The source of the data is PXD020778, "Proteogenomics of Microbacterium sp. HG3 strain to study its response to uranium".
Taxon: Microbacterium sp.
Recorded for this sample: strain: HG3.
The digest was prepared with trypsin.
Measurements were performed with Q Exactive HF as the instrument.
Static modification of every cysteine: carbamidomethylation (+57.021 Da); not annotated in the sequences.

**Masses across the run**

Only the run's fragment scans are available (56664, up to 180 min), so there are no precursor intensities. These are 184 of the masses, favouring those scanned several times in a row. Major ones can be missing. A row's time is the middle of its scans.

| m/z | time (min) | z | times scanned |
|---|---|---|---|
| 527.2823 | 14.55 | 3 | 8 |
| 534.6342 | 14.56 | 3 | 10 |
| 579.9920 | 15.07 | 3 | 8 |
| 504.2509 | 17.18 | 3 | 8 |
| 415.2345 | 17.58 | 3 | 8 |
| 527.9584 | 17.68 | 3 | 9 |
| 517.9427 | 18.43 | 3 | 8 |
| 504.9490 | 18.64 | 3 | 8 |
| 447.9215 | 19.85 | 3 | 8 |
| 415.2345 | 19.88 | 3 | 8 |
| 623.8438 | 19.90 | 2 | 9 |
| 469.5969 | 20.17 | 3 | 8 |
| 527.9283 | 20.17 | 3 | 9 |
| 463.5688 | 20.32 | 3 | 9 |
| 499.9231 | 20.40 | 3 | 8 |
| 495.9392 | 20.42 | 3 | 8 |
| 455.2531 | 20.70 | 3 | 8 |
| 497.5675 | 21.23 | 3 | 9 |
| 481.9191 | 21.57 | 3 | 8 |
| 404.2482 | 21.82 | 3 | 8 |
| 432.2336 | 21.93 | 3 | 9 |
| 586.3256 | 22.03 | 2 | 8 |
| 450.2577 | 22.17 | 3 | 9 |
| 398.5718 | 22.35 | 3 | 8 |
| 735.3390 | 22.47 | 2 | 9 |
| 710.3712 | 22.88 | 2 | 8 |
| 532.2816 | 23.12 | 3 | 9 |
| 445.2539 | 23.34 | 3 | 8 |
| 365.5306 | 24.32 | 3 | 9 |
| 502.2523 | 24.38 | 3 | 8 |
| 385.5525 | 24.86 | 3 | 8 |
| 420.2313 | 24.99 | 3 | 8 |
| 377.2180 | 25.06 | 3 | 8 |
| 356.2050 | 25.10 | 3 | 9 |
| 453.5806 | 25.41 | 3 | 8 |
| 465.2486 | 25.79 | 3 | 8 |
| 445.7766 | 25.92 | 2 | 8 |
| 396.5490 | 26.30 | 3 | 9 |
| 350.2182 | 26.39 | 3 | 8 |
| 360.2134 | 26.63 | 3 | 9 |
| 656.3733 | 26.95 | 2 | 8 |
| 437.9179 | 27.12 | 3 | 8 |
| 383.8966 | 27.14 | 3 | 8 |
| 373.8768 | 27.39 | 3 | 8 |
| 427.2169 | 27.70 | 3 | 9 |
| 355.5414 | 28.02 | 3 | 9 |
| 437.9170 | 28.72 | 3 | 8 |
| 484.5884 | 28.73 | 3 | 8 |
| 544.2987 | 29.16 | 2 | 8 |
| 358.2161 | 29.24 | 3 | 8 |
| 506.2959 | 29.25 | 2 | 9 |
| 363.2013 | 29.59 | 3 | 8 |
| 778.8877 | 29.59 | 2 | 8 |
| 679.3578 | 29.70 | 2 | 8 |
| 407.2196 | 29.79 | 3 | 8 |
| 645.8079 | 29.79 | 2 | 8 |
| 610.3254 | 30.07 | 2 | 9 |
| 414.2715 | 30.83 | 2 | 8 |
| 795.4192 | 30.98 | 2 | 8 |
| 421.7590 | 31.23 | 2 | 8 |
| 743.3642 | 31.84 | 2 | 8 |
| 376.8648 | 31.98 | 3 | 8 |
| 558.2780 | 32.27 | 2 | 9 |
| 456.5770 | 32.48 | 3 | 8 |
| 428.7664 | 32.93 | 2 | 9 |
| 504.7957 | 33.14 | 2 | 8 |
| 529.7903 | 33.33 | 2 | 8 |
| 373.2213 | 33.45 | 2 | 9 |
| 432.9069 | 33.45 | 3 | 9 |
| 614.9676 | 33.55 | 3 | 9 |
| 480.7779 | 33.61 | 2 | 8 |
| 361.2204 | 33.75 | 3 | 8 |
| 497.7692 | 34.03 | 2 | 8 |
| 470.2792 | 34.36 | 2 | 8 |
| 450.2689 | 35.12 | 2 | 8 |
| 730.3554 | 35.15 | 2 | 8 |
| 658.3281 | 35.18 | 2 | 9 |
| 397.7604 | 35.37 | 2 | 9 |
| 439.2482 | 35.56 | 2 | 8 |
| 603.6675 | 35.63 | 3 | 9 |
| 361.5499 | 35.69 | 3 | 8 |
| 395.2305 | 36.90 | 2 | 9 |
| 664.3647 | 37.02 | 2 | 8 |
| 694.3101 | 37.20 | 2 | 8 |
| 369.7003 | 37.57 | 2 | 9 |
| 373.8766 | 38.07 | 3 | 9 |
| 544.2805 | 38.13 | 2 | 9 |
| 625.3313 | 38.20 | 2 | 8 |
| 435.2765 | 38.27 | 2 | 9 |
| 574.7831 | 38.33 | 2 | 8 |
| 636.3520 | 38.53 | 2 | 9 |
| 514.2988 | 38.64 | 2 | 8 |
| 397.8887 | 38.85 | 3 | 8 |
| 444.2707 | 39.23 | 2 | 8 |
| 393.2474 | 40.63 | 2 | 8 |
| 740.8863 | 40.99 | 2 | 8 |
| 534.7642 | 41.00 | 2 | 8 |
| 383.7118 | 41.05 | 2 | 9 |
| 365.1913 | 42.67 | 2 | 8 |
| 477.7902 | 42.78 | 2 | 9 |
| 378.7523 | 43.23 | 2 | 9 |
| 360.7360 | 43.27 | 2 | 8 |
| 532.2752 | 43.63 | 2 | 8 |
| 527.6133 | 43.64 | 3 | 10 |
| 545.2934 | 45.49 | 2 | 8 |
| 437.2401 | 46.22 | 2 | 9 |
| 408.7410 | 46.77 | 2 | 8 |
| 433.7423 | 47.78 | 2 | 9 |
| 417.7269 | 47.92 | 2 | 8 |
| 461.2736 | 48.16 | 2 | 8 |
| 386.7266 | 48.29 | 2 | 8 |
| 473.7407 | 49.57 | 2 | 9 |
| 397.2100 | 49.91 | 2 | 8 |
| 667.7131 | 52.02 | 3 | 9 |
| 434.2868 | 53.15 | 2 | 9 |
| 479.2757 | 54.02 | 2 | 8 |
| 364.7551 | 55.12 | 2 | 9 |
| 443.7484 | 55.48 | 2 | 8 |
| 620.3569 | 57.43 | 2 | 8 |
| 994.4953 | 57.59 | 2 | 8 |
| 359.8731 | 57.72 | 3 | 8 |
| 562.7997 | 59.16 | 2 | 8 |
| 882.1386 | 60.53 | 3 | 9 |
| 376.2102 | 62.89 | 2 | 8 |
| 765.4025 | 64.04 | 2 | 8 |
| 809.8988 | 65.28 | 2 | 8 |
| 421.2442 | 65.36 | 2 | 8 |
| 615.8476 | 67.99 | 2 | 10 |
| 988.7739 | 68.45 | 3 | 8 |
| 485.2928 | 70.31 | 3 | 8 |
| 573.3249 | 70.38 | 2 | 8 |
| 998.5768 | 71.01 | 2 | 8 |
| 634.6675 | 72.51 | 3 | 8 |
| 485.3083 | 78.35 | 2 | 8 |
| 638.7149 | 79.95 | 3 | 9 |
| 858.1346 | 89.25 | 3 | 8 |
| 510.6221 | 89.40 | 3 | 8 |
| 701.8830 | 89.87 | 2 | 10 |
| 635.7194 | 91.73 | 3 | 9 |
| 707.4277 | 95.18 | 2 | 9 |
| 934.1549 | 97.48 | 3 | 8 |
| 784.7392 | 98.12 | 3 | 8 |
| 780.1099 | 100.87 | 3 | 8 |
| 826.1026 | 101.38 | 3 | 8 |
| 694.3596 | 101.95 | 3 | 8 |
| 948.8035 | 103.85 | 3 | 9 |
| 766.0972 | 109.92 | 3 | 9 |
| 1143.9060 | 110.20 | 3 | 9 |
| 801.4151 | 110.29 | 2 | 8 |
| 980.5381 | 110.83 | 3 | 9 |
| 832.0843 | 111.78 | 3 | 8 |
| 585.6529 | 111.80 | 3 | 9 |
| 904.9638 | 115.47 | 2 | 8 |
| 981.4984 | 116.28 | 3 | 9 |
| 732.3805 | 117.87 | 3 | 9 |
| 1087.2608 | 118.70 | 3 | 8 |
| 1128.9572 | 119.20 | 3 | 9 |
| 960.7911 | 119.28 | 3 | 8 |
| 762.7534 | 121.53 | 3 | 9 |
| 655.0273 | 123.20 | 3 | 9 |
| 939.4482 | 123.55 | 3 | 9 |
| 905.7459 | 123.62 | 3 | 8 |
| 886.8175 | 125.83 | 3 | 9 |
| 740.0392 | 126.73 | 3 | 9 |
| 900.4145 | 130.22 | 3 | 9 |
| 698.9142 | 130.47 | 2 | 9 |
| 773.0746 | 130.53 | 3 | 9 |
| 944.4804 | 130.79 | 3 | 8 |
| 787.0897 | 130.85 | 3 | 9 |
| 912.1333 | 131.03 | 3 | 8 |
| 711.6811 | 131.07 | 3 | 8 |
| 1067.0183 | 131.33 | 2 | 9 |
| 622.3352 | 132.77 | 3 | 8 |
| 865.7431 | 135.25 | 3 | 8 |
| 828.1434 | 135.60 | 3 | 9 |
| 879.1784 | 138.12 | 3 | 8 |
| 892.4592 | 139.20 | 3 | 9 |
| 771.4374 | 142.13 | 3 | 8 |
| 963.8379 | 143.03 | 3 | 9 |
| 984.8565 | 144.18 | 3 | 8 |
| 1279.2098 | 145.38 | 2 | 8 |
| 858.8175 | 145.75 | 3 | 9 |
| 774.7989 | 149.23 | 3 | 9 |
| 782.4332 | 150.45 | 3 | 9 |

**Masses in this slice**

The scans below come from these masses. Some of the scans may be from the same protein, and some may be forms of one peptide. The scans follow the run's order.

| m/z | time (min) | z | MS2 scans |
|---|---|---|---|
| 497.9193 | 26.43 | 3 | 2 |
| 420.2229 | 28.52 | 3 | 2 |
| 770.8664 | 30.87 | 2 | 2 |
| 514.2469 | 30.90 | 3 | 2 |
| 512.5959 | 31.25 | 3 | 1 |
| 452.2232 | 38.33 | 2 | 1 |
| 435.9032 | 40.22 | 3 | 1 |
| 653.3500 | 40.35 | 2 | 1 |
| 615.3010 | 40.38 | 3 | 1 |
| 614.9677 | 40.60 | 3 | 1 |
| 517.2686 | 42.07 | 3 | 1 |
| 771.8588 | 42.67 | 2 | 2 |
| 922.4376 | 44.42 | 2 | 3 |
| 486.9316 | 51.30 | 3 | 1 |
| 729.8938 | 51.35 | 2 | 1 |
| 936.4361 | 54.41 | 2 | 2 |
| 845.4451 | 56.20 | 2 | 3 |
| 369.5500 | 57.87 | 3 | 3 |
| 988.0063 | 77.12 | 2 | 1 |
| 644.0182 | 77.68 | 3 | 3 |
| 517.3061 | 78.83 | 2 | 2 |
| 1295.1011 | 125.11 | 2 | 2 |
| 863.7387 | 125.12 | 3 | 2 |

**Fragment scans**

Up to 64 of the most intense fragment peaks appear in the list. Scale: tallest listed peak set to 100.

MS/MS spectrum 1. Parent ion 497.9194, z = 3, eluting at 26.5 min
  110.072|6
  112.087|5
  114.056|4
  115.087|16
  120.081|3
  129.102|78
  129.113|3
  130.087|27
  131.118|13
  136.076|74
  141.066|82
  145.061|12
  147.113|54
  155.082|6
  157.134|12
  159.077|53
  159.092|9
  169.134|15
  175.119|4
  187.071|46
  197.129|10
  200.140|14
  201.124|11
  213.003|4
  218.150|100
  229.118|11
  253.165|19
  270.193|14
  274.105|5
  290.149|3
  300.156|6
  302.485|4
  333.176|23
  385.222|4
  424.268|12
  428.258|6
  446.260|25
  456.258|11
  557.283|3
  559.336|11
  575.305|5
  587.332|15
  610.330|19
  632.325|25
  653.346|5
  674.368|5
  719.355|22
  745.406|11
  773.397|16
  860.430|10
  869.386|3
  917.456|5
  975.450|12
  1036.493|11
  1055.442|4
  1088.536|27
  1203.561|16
Ion assignments: 147.113: y1+ +K, 218.150: y2+ +A, 333.176: y3+ +D, 446.260: y4+ +L, 575.305: y5+ +E, 632.325: y6+ +G, 719.355: y7+ +S, 1036.493: y10+ +PGY, 653.346: y12++ +IR, 187.071: b2+ +AD, 300.156: b3+ +I, 456.258: b4+ +R, 610.330: b6+ +PG, 773.397: b7+ +Y, 860.430: b8+ +S, 917.456: b9+ +G, 129.102: y1-H2O+, 130.087: y1-NH3+, 200.140: y2-H2O+, 201.124: y2-NH3+, 428.258: y4-H2O+, 159.077: a2+, 145.061: int. SG, 155.082: int. PG, 229.118: int. DI, 270.193: int. IR, 274.105: int. SGE, 385.222: int. DIR, 424.268: int. IRPG, 112.087: immonium R-NH3, 129.113: immonium R, 136.076: immonium Y
Proposed peptides:
* ADIRPGYSGELDAK (confidence 99%)
Source protein: Thiamine-binding protein (F6W70_06120, A0AAD3X442, Microbacterium maritypicum)

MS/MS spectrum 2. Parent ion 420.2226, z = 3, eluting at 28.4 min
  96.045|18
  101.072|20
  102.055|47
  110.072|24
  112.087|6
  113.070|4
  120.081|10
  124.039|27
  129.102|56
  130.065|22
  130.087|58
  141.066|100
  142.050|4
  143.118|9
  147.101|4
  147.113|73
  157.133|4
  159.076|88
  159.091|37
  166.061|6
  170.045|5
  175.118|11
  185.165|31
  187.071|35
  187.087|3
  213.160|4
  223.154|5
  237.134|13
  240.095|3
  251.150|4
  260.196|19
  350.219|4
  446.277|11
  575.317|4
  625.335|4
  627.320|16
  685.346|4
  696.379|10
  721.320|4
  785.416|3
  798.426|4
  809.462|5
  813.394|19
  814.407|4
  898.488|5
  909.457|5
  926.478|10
Ion assignments: 147.113: y1+ +K, 260.196: y2+ +L, 446.277: y3+ +W, 575.317: y4+ +E, 187.071: b2+ +GE, 813.394: b7+, 129.102: y1-H2O+, 130.087: y1-NH3+, 159.076: a2+, 101.072: immonium Q, 102.055: immonium E, 112.087: immonium R-NH3, 159.091: immonium W
Proposed peptides:
* GEQNRVEWLK (confidence 99%)
Source protein: DNA topoisomerase 1 (topA_1, A0A4Y4B4J7, Microbacterium maritypicum)

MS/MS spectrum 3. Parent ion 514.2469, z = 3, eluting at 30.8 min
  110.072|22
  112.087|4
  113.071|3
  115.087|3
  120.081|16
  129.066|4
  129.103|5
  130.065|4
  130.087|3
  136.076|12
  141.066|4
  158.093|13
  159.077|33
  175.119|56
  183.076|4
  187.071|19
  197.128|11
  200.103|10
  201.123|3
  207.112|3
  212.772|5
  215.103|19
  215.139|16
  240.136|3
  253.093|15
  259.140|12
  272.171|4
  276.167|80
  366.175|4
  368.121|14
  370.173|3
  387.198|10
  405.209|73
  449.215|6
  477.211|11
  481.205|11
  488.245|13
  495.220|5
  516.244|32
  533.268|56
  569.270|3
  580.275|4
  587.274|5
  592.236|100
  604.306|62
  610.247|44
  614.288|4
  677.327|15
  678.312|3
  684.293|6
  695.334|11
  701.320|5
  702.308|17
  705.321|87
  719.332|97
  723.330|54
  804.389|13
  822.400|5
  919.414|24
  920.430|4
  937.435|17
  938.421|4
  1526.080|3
Ion assignments: 175.119: y1+ +R, 276.167: y2+ +T, 405.209: y3+ +E, 533.268: y4+ +Q, 604.306: y5+ +A, 719.332: y6+ +D, 495.220: b4+, 610.247: b5+ +D, 723.330: b6+ +L, 822.400: b7+ +V, 937.435: b8+ +D, 158.093: y1-NH3+, 259.140: y2-NH3+, 387.198: y3-H2O+, 516.244: y4-NH3+, 587.274: y5-NH3+, 701.320: y6-H2O+, 702.308: y6-NH3+, 477.211: b4-H2O+, 592.236: b5-H2O+, 705.321: b6-H2O+, 804.389: b7-H2O+, 919.414: b8-H2O+, 215.139: a2+, 695.334: a6+, 159.077: int. DA-CO, 187.071: int. DA, 200.103: int. AQ, 215.103: int. VD, 253.093: int. DH, 366.175: int. LDH, 368.121: int. DHD, 481.205: int. LDHD, 110.072: immonium H, 112.087: immonium R-NH3
Proposed peptides:
* ELDHDLVDAQETR (confidence 99%)
Source protein: DNA topoisomerase 1 (topA_1, A0A4Y4B4J7, Microbacterium maritypicum)

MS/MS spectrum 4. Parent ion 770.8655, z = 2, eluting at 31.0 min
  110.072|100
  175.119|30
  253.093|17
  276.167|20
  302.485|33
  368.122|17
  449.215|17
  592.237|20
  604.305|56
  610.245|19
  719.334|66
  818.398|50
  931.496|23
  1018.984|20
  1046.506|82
The same neutral mass as scan 3, in a different charge state and at about the same time. Shared peaks include scan 3's b5+, y1+, y2+, y5+ and y6+.
Ion assignments: 175.119: y1+ +R, 276.167: y2+ +T, 604.305: y5+ +AQE, 719.334: y6+ +D, 818.398: y7+ +V, 931.496: y8+ +L, 1046.506: y9+ +D, 610.245: b5+, 592.237: b5-H2O+, 253.093: int. DH, 368.122: int. DHD, 110.072: immonium H
Proposed peptides:
* ELDHDLVDAQETR (confidence 99%)
Source protein: DNA topoisomerase 1 (topA_1, A0A4Y4B4J7, Microbacterium maritypicum)

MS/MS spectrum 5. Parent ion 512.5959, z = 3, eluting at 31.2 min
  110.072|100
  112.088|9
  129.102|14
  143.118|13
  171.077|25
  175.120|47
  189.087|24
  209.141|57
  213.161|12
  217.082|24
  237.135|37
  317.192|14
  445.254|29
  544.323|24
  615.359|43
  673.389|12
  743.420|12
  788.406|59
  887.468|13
Ion assignments: 175.120: y1+ +R, 317.192: y3+ +AA, 445.254: y4+ +Q, 544.323: y5+ +V, 615.359: y6+ +A, 743.420: y7+ +Q, 217.082: b2+ +TD, 189.087: a2+, 112.088: immonium R-NH3
Proposed peptides:
* TDSTSLSTQAVQAAR (confidence 99%)
Source protein: DNA topoisomerase 1 (topA_1, A0A4Y4B4J7, Microbacterium maritypicum)

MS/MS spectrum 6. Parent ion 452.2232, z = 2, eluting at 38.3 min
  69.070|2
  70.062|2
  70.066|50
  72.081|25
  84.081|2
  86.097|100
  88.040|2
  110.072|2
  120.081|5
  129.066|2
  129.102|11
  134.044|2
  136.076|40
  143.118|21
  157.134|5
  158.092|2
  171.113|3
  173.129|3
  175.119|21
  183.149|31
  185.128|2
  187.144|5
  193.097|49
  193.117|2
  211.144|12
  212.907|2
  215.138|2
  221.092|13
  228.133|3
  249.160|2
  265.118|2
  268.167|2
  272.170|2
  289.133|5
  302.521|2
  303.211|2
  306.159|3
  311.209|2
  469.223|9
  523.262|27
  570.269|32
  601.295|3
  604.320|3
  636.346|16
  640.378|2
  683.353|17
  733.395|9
Ion assignments: 175.119: y1+ +R, 306.159: y2+ +M, 469.223: y3+ +Y, 570.269: y4+ +T, 683.353: y5+ +I, 221.092: b2+ +GY, 158.092: y1-NH3+, 289.133: y2-NH3+, 193.097: a2+, 187.144: int. IT-CO, 215.138: int. IT, 265.118: int. TY, 86.097: immonium L/I, 136.076: immonium Y
Proposed peptides:
* GYITYMR (confidence 99%)
Source protein: DNA topoisomerase 1 (topA_1, A0A4Y4B4J7, Microbacterium maritypicum)

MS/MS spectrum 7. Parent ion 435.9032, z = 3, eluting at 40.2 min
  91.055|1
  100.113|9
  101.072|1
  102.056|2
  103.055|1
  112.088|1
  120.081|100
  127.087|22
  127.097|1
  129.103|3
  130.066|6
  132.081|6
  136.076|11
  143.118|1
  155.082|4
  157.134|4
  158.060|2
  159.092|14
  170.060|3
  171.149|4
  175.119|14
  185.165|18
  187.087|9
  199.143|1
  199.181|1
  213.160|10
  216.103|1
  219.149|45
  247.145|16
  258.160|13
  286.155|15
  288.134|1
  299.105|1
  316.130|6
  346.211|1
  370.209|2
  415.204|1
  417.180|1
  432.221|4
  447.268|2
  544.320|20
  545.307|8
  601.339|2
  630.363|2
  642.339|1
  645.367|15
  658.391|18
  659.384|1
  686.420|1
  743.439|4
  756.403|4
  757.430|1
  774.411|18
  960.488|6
Ion assignments: 175.119: y1+ +R, 447.268: y4+ +SGK, 544.320: y5+ +P, 645.367: y6+ +T, 774.411: y7+ +E, 960.488: y8+ +W, 247.145: b2+ +FV, 346.211: b3+ +V, 756.403: y7-H2O+, 219.149: a2+, 171.149: int. VV-CO, 199.143: int. VV, 258.160: int. VW-CO, 286.155: int. VW, 288.134: int. WE-CO, 316.130: int. WE, 370.209: int. PSGK, 417.180: int. WET, 102.056: immonium E, 112.088: immonium R-NH3, 120.081: immonium F, 159.092: immonium W
Proposed peptides:
* FVVWETPSGKR (confidence 99%)

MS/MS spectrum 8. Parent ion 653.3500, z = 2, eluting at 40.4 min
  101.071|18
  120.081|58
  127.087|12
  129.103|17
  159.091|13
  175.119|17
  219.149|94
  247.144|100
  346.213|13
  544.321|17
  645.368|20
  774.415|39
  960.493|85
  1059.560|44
Same neutral mass as scan 7, in a different charge state and at about the same time. The peaks in common include scan 7's b2+, b3+, y1+, y5+, y6+, y7+ and y8+.
Ion assignments: 175.119: y1+ +R, 544.321: y5+, 645.368: y6+ +T, 774.415: y7+ +E, 960.493: y8+ +W, 1059.560: y9+ +V, 247.144: b2+ +FV, 346.213: b3+ +V, 219.149: a2+, 120.081: immonium F, 159.091: immonium W
Proposed peptides:
* FVVWETPSGKR (confidence 99%)

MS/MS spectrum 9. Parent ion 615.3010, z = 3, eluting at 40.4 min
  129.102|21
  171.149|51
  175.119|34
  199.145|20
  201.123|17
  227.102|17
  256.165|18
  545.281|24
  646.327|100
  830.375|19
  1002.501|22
Ion assignments: 175.119: y1+ +R, 545.281: y5+, 646.327: y6+ +T, 199.145: b2+ +VV, 256.165: b3+ +G, 171.149: a2+, 227.102: int. PE
Proposed peptides:
* VVGVDPESGDEITAQNGR picked at isotope +1 (confidence 90%)
Source protein: DNA topoisomerase 1 (topA_1, A0A4Y4B4J7, Microbacterium maritypicum)

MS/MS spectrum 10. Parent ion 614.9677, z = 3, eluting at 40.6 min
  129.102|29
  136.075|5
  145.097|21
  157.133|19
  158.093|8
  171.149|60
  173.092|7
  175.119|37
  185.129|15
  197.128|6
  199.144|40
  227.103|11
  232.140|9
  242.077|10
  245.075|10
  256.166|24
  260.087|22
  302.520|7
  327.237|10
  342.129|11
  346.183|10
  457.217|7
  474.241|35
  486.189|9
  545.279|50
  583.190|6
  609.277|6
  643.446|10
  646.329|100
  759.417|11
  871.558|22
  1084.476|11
Ion assignments: 175.119: y1+ +R, 232.140: y2+ +G, 346.183: y3+ +N, 474.241: y4+ +Q, 545.279: y5+ +A, 646.329: y6+ +T, 759.417: y7+ +I, 199.144: b2+ +VV, 256.166: b3+ +G, 1084.476: b11+, 158.093: y1-NH3+, 457.217: y4-NH3+, 171.149: a2+, 145.097: int. TA-CO, 173.092: int. TA, 227.103: int. PE, 242.077: int. SGD-H2O, 245.075: int. DE, 260.087: int. SGD, 342.129: int. DPE
Proposed peptides:
* VVGVDPESGDEITAQNGR (confidence 99%)
Source protein: DNA topoisomerase 1 (topA_1, A0A4Y4B4J7, Microbacterium maritypicum)

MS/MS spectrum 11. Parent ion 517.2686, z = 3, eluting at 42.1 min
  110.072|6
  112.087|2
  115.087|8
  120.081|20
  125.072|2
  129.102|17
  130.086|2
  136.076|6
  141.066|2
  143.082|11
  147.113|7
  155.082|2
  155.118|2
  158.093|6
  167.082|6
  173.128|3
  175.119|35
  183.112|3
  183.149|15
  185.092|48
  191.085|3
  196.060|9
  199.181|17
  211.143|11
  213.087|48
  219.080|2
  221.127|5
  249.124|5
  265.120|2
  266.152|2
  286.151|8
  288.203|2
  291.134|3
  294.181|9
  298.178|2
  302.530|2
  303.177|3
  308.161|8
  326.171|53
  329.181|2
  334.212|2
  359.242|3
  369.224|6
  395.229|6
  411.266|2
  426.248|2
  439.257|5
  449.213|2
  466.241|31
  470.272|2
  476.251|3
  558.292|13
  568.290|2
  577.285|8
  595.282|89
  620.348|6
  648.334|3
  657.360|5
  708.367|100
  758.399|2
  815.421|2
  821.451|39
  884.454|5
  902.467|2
Ion assignments: 147.113: y1+ +K, 294.181: y2+ +F, 395.229: y3+ +T, 558.292: y4+ +Y, 657.360: y5+ +V, 758.399: y6+ +T, 815.421: y7+ +G, 902.467: y8+ +S, 329.181: b3+ +KAE, 476.251: b4+ +F, 648.334: b6+ +TA, 129.102: y1-H2O+, 130.086: y1-NH3+, 884.454: y8-H2O+, 183.112: b2-NH3+, 120.081: immonium F, 136.076: immonium Y
Proposed peptides:
* KAEFTASGTVYTFK (confidence 90%)
Source protein: DNA topoisomerase 1 (topA_1, A0A4Y4B4J7, Microbacterium maritypicum)

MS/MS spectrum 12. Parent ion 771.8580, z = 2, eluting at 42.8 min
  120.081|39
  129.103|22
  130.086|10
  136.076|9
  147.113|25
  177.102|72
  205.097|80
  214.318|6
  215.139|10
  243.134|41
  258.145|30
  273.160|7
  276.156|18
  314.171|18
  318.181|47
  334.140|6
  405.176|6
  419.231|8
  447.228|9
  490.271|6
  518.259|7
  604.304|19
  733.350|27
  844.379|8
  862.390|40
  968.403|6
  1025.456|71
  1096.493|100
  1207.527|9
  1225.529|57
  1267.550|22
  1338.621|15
Ion assignments: 147.113: y1+ +K, 276.156: y2+ +E, 604.304: y5+ +GRD, 733.350: y6+ +E, 862.390: y7+ +E, 1025.456: y8+ +Y, 1096.493: y9+ +A, 1225.529: y10+ +E, 1338.621: y11+ +L, 205.097: b2+ +GF, 318.181: b3+ +L, 447.228: b4+ +E, 518.259: b5+ +A, 1267.550: b11+, 129.103: y1-H2O+, 130.086: y1-NH3+, 258.145: y2-H2O+, 844.379: y7-H2O+, 1207.527: y10-H2O+, 177.102: a2+, 419.231: a4+, 215.139: int. LE-CO, 243.134: int. LE, 314.171: int. LEA, 120.081: immonium F, 136.076: immonium Y
Proposed peptides:
* GFLEAYEEGRDEK (confidence 99%)
Source protein: DNA topoisomerase 1 (topA_1, A0A4Y4B4J7, Microbacterium maritypicum)

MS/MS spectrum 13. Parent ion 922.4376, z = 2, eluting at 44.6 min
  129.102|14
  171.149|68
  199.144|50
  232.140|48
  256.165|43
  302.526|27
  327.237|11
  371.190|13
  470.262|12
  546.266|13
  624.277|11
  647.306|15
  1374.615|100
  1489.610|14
Compared with scan 10, the neutral mass is about 0.98 Da heavier. The peaks in common include scan 10's b2+, b3+ and y2+. Shifted by that mass: scan 10's y5+ to 546.266, y6+ to 647.306.
Ion assignments: 232.140: y2+ +GR, 546.266: y5+ +AQN[Deamidated], 647.306: y6+ +T, 1374.615: y13+, 199.144: b2+ +VV, 256.165: b3+ +G, 470.262: b5+ +VD, 171.149: a2+, 371.190: int. VGVD
Proposed peptides:
* VVGVDPESGDEITAQN[Deamidated]GR (confidence 90%)
Source protein: DNA topoisomerase 1 (topA_1, A0A4Y4B4J7, Microbacterium maritypicum)

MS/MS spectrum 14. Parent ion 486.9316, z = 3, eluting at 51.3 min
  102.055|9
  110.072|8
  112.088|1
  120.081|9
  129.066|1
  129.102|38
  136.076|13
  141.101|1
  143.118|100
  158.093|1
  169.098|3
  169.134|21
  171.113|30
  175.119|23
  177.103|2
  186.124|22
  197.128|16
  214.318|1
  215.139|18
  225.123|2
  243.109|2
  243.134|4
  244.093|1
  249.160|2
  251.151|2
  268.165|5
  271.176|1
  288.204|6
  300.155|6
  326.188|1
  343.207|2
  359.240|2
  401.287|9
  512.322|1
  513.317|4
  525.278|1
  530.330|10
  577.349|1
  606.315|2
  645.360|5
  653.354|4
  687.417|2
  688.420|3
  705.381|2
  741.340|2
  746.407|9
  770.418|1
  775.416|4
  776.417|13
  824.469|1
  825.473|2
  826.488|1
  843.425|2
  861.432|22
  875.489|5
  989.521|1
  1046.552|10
Ion assignments: 175.119: y1+ +R, 288.204: y2+ +I, 401.287: y3+ +L, 530.330: y4+ +E, 645.360: y5+ +D, 746.407: y6+ +T, 861.432: y7+ +D, 989.521: y8+ +K, 1046.552: y9+ +G, 171.113: b2+ +GL, 300.155: b3+ +E, 158.093: y1-NH3+, 271.176: y2-NH3+, 512.322: y4-H2O+, 843.425: y7-H2O+, 143.118: a2+, 186.124: int. GK, 215.139: int. LE-CO, 225.123: int. LE-H2O, 243.134: int. LE, 102.055: immonium E, 112.088: immonium R-NH3
Proposed peptides:
* GLEIGKDTDELIR (confidence 99%)

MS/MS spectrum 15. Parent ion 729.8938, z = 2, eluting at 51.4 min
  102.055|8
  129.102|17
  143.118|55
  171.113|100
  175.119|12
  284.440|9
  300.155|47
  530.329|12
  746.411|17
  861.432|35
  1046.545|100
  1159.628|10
Same neutral mass as scan 14, in a different charge state and at about the same time. The peaks in common include scan 14's b2+, b3+, y1+, y4+, y6+, y7+ and y9+.
Ion assignments: 175.119: y1+ +R, 530.329: y4+ +ELI, 746.411: y6+ +TD, 861.432: y7+ +D, 1046.545: y9+ +GK, 1159.628: y10+ +I, 171.113: b2+ +GL, 300.155: b3+ +E, 143.118: a2+, 102.055: immonium E
Proposed peptides:
* GLEIGKDTDELIR (confidence 99%)

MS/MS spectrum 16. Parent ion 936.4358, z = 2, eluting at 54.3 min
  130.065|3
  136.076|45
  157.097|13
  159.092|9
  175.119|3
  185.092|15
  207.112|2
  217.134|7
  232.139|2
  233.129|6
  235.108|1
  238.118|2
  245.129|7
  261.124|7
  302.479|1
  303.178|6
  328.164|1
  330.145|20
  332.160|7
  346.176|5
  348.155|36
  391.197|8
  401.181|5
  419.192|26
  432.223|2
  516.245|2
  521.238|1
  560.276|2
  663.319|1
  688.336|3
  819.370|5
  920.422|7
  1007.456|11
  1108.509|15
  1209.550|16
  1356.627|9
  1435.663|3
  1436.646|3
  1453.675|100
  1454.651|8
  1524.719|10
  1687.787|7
Ion assignments: 175.119: y1+ +R, 232.139: y2+ +G, 303.178: y3+ +A, 432.223: y4+ +E, 560.276: y5+ +Q, 688.336: y6+ +Q, 819.370: y7+ +M, 920.422: y8+ +T, 1007.456: y9+ +S, 1108.509: y10+ +T, 1209.550: y11+ +T, 1356.627: y12+ +F, 1453.675: y13+ +P, 1524.719: y14+ +A, 1687.787: y15+ +Y, 185.092: b2+ +SP, 348.155: b3+ +Y, 419.192: b4+ +A, 516.245: b5+ +P, 663.319: b6+ +F, 1435.663: y13-H2O+, 1436.646: y13-NH3+, 330.145: b3-H2O+, 401.181: b4-H2O+, 157.097: a2+, 391.197: a4+, 207.112: int. YA-CO, 217.134: int. PF-CO, 233.129: int. PY-CO, 235.108: int. YA, 245.129: int. PF, 261.124: int. PY, 328.164: int. PFT-H2O, 332.160: int. PYA, 346.176: int. PFT, 136.076: immonium Y
Proposed peptides:
* SPYAPFTTSTMQQEAGR (confidence 99%)
Source protein: DNA topoisomerase 1 (topA_1, A0A4Y4B4J7, Microbacterium maritypicum)

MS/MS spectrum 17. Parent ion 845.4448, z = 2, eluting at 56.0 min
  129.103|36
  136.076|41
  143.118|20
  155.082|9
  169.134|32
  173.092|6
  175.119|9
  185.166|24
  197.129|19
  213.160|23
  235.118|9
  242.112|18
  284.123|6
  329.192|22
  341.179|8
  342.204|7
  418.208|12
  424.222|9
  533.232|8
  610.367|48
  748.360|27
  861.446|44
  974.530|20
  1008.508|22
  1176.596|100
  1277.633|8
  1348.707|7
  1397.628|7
Ion assignments: 175.119: y1+ +R, 329.192: y3+ +PG, 610.367: y6+ +PLA, 1008.508: y10+, 1176.596: y12+ +PA, 1277.633: y13+ +T, 213.160: b2+ +VL, 342.204: b3+ +E, 185.166: a2+, 155.082: int. PG, 173.092: int. AT, 284.123: int. APD, 341.179: int. ATPA
Proposed peptides:
* VLEATPAPDADPLAPGR (confidence 99%)

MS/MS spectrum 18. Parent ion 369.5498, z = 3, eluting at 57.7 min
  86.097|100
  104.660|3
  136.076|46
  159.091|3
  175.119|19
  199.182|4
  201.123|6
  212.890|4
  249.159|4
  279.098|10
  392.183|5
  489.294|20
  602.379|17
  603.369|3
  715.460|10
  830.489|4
Ion assignments: 175.119: y1+ +R, 489.294: y3+ +WK, 602.379: y4+ +I, 715.460: y5+ +L, 830.489: y6+ +D, 392.183: b3+ +LYD, 249.159: a2+, 279.098: int. YD, 86.097: immonium L/I, 136.076: immonium Y, 159.091: immonium W
Proposed peptides:
* LYDLIWKR (confidence 99%)
Source protein: DNA topoisomerase 1 (topA_1, A0A4Y4B4J7, Microbacterium maritypicum)

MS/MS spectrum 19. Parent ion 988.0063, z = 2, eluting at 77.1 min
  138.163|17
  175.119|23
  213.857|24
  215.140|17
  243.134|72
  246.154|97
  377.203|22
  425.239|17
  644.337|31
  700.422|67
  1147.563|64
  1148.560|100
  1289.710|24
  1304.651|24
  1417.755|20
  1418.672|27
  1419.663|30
Ion assignments: 175.119: y1+ +R, 246.154: y2+ +A, 644.337: y6+, 1147.563: y11+, 1418.672: y14+ +DGV, 243.134: b2+ +IE, 425.239: b4-H2O+, 215.140: a2+, 1148.560: y11+ M+1
Proposed peptides:
* IEVTLDGVSSTVESPVDAR picked at isotope +1 (confidence 90%)

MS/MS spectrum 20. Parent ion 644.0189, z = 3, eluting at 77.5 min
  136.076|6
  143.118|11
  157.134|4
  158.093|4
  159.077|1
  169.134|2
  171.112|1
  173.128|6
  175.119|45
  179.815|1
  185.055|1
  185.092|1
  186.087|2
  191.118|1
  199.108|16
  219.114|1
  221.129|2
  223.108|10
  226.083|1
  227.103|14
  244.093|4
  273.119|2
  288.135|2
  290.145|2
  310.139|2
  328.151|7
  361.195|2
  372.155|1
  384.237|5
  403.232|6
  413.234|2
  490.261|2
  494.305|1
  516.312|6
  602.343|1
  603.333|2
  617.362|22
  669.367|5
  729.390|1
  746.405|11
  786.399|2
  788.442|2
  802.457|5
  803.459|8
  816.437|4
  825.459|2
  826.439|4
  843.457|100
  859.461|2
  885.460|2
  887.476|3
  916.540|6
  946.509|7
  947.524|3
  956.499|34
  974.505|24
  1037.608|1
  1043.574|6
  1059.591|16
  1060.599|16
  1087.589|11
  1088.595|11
Ion assignments: 175.119: y1+ +R, 290.145: y2+ +D, 403.232: y3+ +L, 516.312: y4+ +I, 617.362: y5+ +T, 746.405: y6+ +E, 843.457: y7+ +P, 1043.574: y9+ +SI, 171.112: b2+ +GI, 384.237: b4+ +GR, 669.367: b7+ +PST, 816.437: b8+ +F, 887.476: b9+ +A, 974.505: b10+ +S, 1087.589: b11+ +I, 158.093: y1-NH3+, 273.119: y2-NH3+, 956.499: b10-H2O+, 143.118: a2+, 788.442: a8+, 946.509: a10+, 1059.591: a11+, 159.077: int. AS, 185.092: int. PS, 191.118: int. FA-CO, 199.108: int. PE-CO, 219.114: int. FA, 227.103: int. PE, 310.139: int. PET-H2O, 328.151: int. PET, 1060.599: a11+ M+1, 1088.595: b11+ M+1
Proposed peptides:
* GIGRPSTFASIPETILDR (confidence 99%)
Source protein: DNA topoisomerase 1 (topA_1, A0A4Y4B4J7, Microbacterium maritypicum)

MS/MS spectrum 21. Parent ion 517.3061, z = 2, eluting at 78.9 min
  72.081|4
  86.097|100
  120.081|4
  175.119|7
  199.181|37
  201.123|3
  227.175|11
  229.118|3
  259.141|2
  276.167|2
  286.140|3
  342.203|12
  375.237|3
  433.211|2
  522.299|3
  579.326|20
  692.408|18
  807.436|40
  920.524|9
Ion assignments: 175.119: y1+ +R, 276.167: y2+ +T, 375.237: y3+ +V, 522.299: y4+ +F, 579.326: y5+ +G, 692.408: y6+ +L, 807.436: y7+ +D, 920.524: y8+ +L, 227.175: b2+ +IL, 342.203: b3+ +D, 259.141: y2-NH3+, 199.181: a2+, 201.123: int. VT, 229.118: int. LD, 286.140: int. DLG, 433.211: int. DLGF, 72.081: immonium V, 86.097: immonium L/I, 120.081: immonium F
Proposed peptides:
* ILDLGFVTR (confidence 99%)

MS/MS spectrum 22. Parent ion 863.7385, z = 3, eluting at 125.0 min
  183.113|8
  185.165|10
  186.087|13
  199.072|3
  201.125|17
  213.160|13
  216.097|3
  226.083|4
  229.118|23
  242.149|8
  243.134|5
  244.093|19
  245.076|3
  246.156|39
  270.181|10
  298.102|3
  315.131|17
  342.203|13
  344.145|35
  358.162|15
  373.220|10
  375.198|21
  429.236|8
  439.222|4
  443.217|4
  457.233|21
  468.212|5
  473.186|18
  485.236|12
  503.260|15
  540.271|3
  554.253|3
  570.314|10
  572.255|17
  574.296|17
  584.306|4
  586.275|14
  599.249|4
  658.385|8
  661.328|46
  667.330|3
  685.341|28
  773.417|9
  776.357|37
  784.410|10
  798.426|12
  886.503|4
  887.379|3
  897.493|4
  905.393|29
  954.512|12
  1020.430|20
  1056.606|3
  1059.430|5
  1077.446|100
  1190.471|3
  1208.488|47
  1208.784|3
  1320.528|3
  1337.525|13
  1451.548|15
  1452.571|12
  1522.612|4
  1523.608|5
Ion assignments: 246.156: y2+ +AR, 375.198: y3+ +E, 503.260: y4+ +Q, 574.296: y5+ +A, 661.328: y6+ +S, 776.357: y7+ +D, 905.393: y8+ +E, 1020.430: y9+ +D, 1077.446: y10+ +G, 1208.488: y11+ +M, 1337.525: y12+ +E, 1451.548: y13+ +N, 1522.612: y14+ +A, 229.118: b2+ +LD, 344.145: b3+ +D, 457.233: b4+ +L, 586.275: b5+ +E, 685.341: b6+ +V, 798.426: b7+ +L, 897.493: b8+ +V, 954.512: b9+ +G, 887.379: y8-H2O+, 1059.430: y10-H2O+, 1190.471: y11-H2O+, 439.222: b4-H2O+, 667.330: b6-H2O+, 201.125: a2+, 429.236: a4+, 185.165: int. VL-CO, 186.087: int. AN, 213.160: int. VL, 216.097: int. NE-CO, 226.083: int. NE-H2O, 242.149: int. GLA, 243.134: int. LE, 244.093: int. NE, 245.076: int. DE, 270.181: int. LVG, 315.131: int. ANE, 342.203: int. LEV, 358.162: int. DLE, 473.186: int. DDLE, 1523.608: y14+ M+1
Proposed peptides:
* LDDLEVLVGLANEMGDEDSAQEAR (confidence 99%)

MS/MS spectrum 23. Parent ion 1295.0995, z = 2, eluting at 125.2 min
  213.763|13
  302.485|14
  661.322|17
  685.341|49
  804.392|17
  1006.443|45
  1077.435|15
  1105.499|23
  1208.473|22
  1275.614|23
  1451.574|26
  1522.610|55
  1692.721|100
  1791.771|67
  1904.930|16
Same neutral mass as scan 22, at another charge and at about the same time. Shared peaks include that scan's b6+, y6+, y10+, y11+, y13+ and y14+.
Ion assignments: 661.322: y6+, 1077.435: y10+, 1208.473: y11+ +M, 1451.574: y13+ +NE, 1522.610: y14+ +A, 1692.721: y16+ +GL, 1791.771: y17+ +V, 685.341: b6+
Proposed peptides:
* LDDLEVLVGLANEMGDEDSAQEAR (confidence 90%)

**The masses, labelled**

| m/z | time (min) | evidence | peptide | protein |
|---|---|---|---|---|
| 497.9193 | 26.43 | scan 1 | ADIRPGYSGELDAK | Thiamine-binding protein (A0AAD3X442) |
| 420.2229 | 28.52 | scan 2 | GEQNRVEWLK | DNA topoisomerase 1 (A0A4Y4B4J7) |
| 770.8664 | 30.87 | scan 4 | ELDHDLVDAQETR | DNA topoisomerase 1 (A0A4Y4B4J7) |
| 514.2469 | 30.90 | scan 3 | ELDHDLVDAQETR | DNA topoisomerase 1 (A0A4Y4B4J7) |
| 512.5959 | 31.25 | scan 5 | TDSTSLSTQAVQAAR | DNA topoisomerase 1 (A0A4Y4B4J7) |
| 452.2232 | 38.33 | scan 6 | GYITYMR | DNA topoisomerase 1 (A0A4Y4B4J7) |
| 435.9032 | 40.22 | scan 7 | FVVWETPSGKR | - |
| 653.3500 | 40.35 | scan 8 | FVVWETPSGKR | - |
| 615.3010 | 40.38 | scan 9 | VVGVDPESGDEITAQNGR picked at isotope +1 | DNA topoisomerase 1 (A0A4Y4B4J7) |
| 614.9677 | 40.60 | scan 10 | VVGVDPESGDEITAQNGR | DNA topoisomerase 1 (A0A4Y4B4J7) |
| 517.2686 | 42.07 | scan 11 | KAEFTASGTVYTFK | DNA topoisomerase 1 (A0A4Y4B4J7) |
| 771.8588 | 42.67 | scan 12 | GFLEAYEEGRDEK | DNA topoisomerase 1 (A0A4Y4B4J7) |
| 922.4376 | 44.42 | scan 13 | VVGVDPESGDEITAQN[Deamidated]GR | DNA topoisomerase 1 (A0A4Y4B4J7) |
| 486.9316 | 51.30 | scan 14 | GLEIGKDTDELIR | - |
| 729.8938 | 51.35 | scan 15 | GLEIGKDTDELIR | - |
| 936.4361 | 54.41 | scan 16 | SPYAPFTTSTMQQEAGR | DNA topoisomerase 1 (A0A4Y4B4J7) |
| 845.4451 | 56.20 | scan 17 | VLEATPAPDADPLAPGR | - |
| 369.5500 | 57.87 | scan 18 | LYDLIWKR | DNA topoisomerase 1 (A0A4Y4B4J7) |
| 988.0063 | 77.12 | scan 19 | IEVTLDGVSSTVESPVDAR picked at isotope +1 | - |
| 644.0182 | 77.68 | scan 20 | GIGRPSTFASIPETILDR | DNA topoisomerase 1 (A0A4Y4B4J7) |
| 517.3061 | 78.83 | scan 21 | ILDLGFVTR | - |
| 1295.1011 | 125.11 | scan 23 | LDDLEVLVGLANEMGDEDSAQEAR | - |
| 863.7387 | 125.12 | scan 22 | LDDLEVLVGLANEMGDEDSAQEAR | - |

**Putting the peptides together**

- Scans 2, 3, 4, 5, 6, 9, 10, 11, 12, 13, 16, 18 and 20: 10 peptides of DNA topoisomerase 1 (topA_1, A0A4Y4B4J7, Microbacterium maritypicum). These scans cover residues 140-152, 279-295, 315-336, 393-400, 426-452, 504-521, 570-579 and 757-774 of its 953 residues.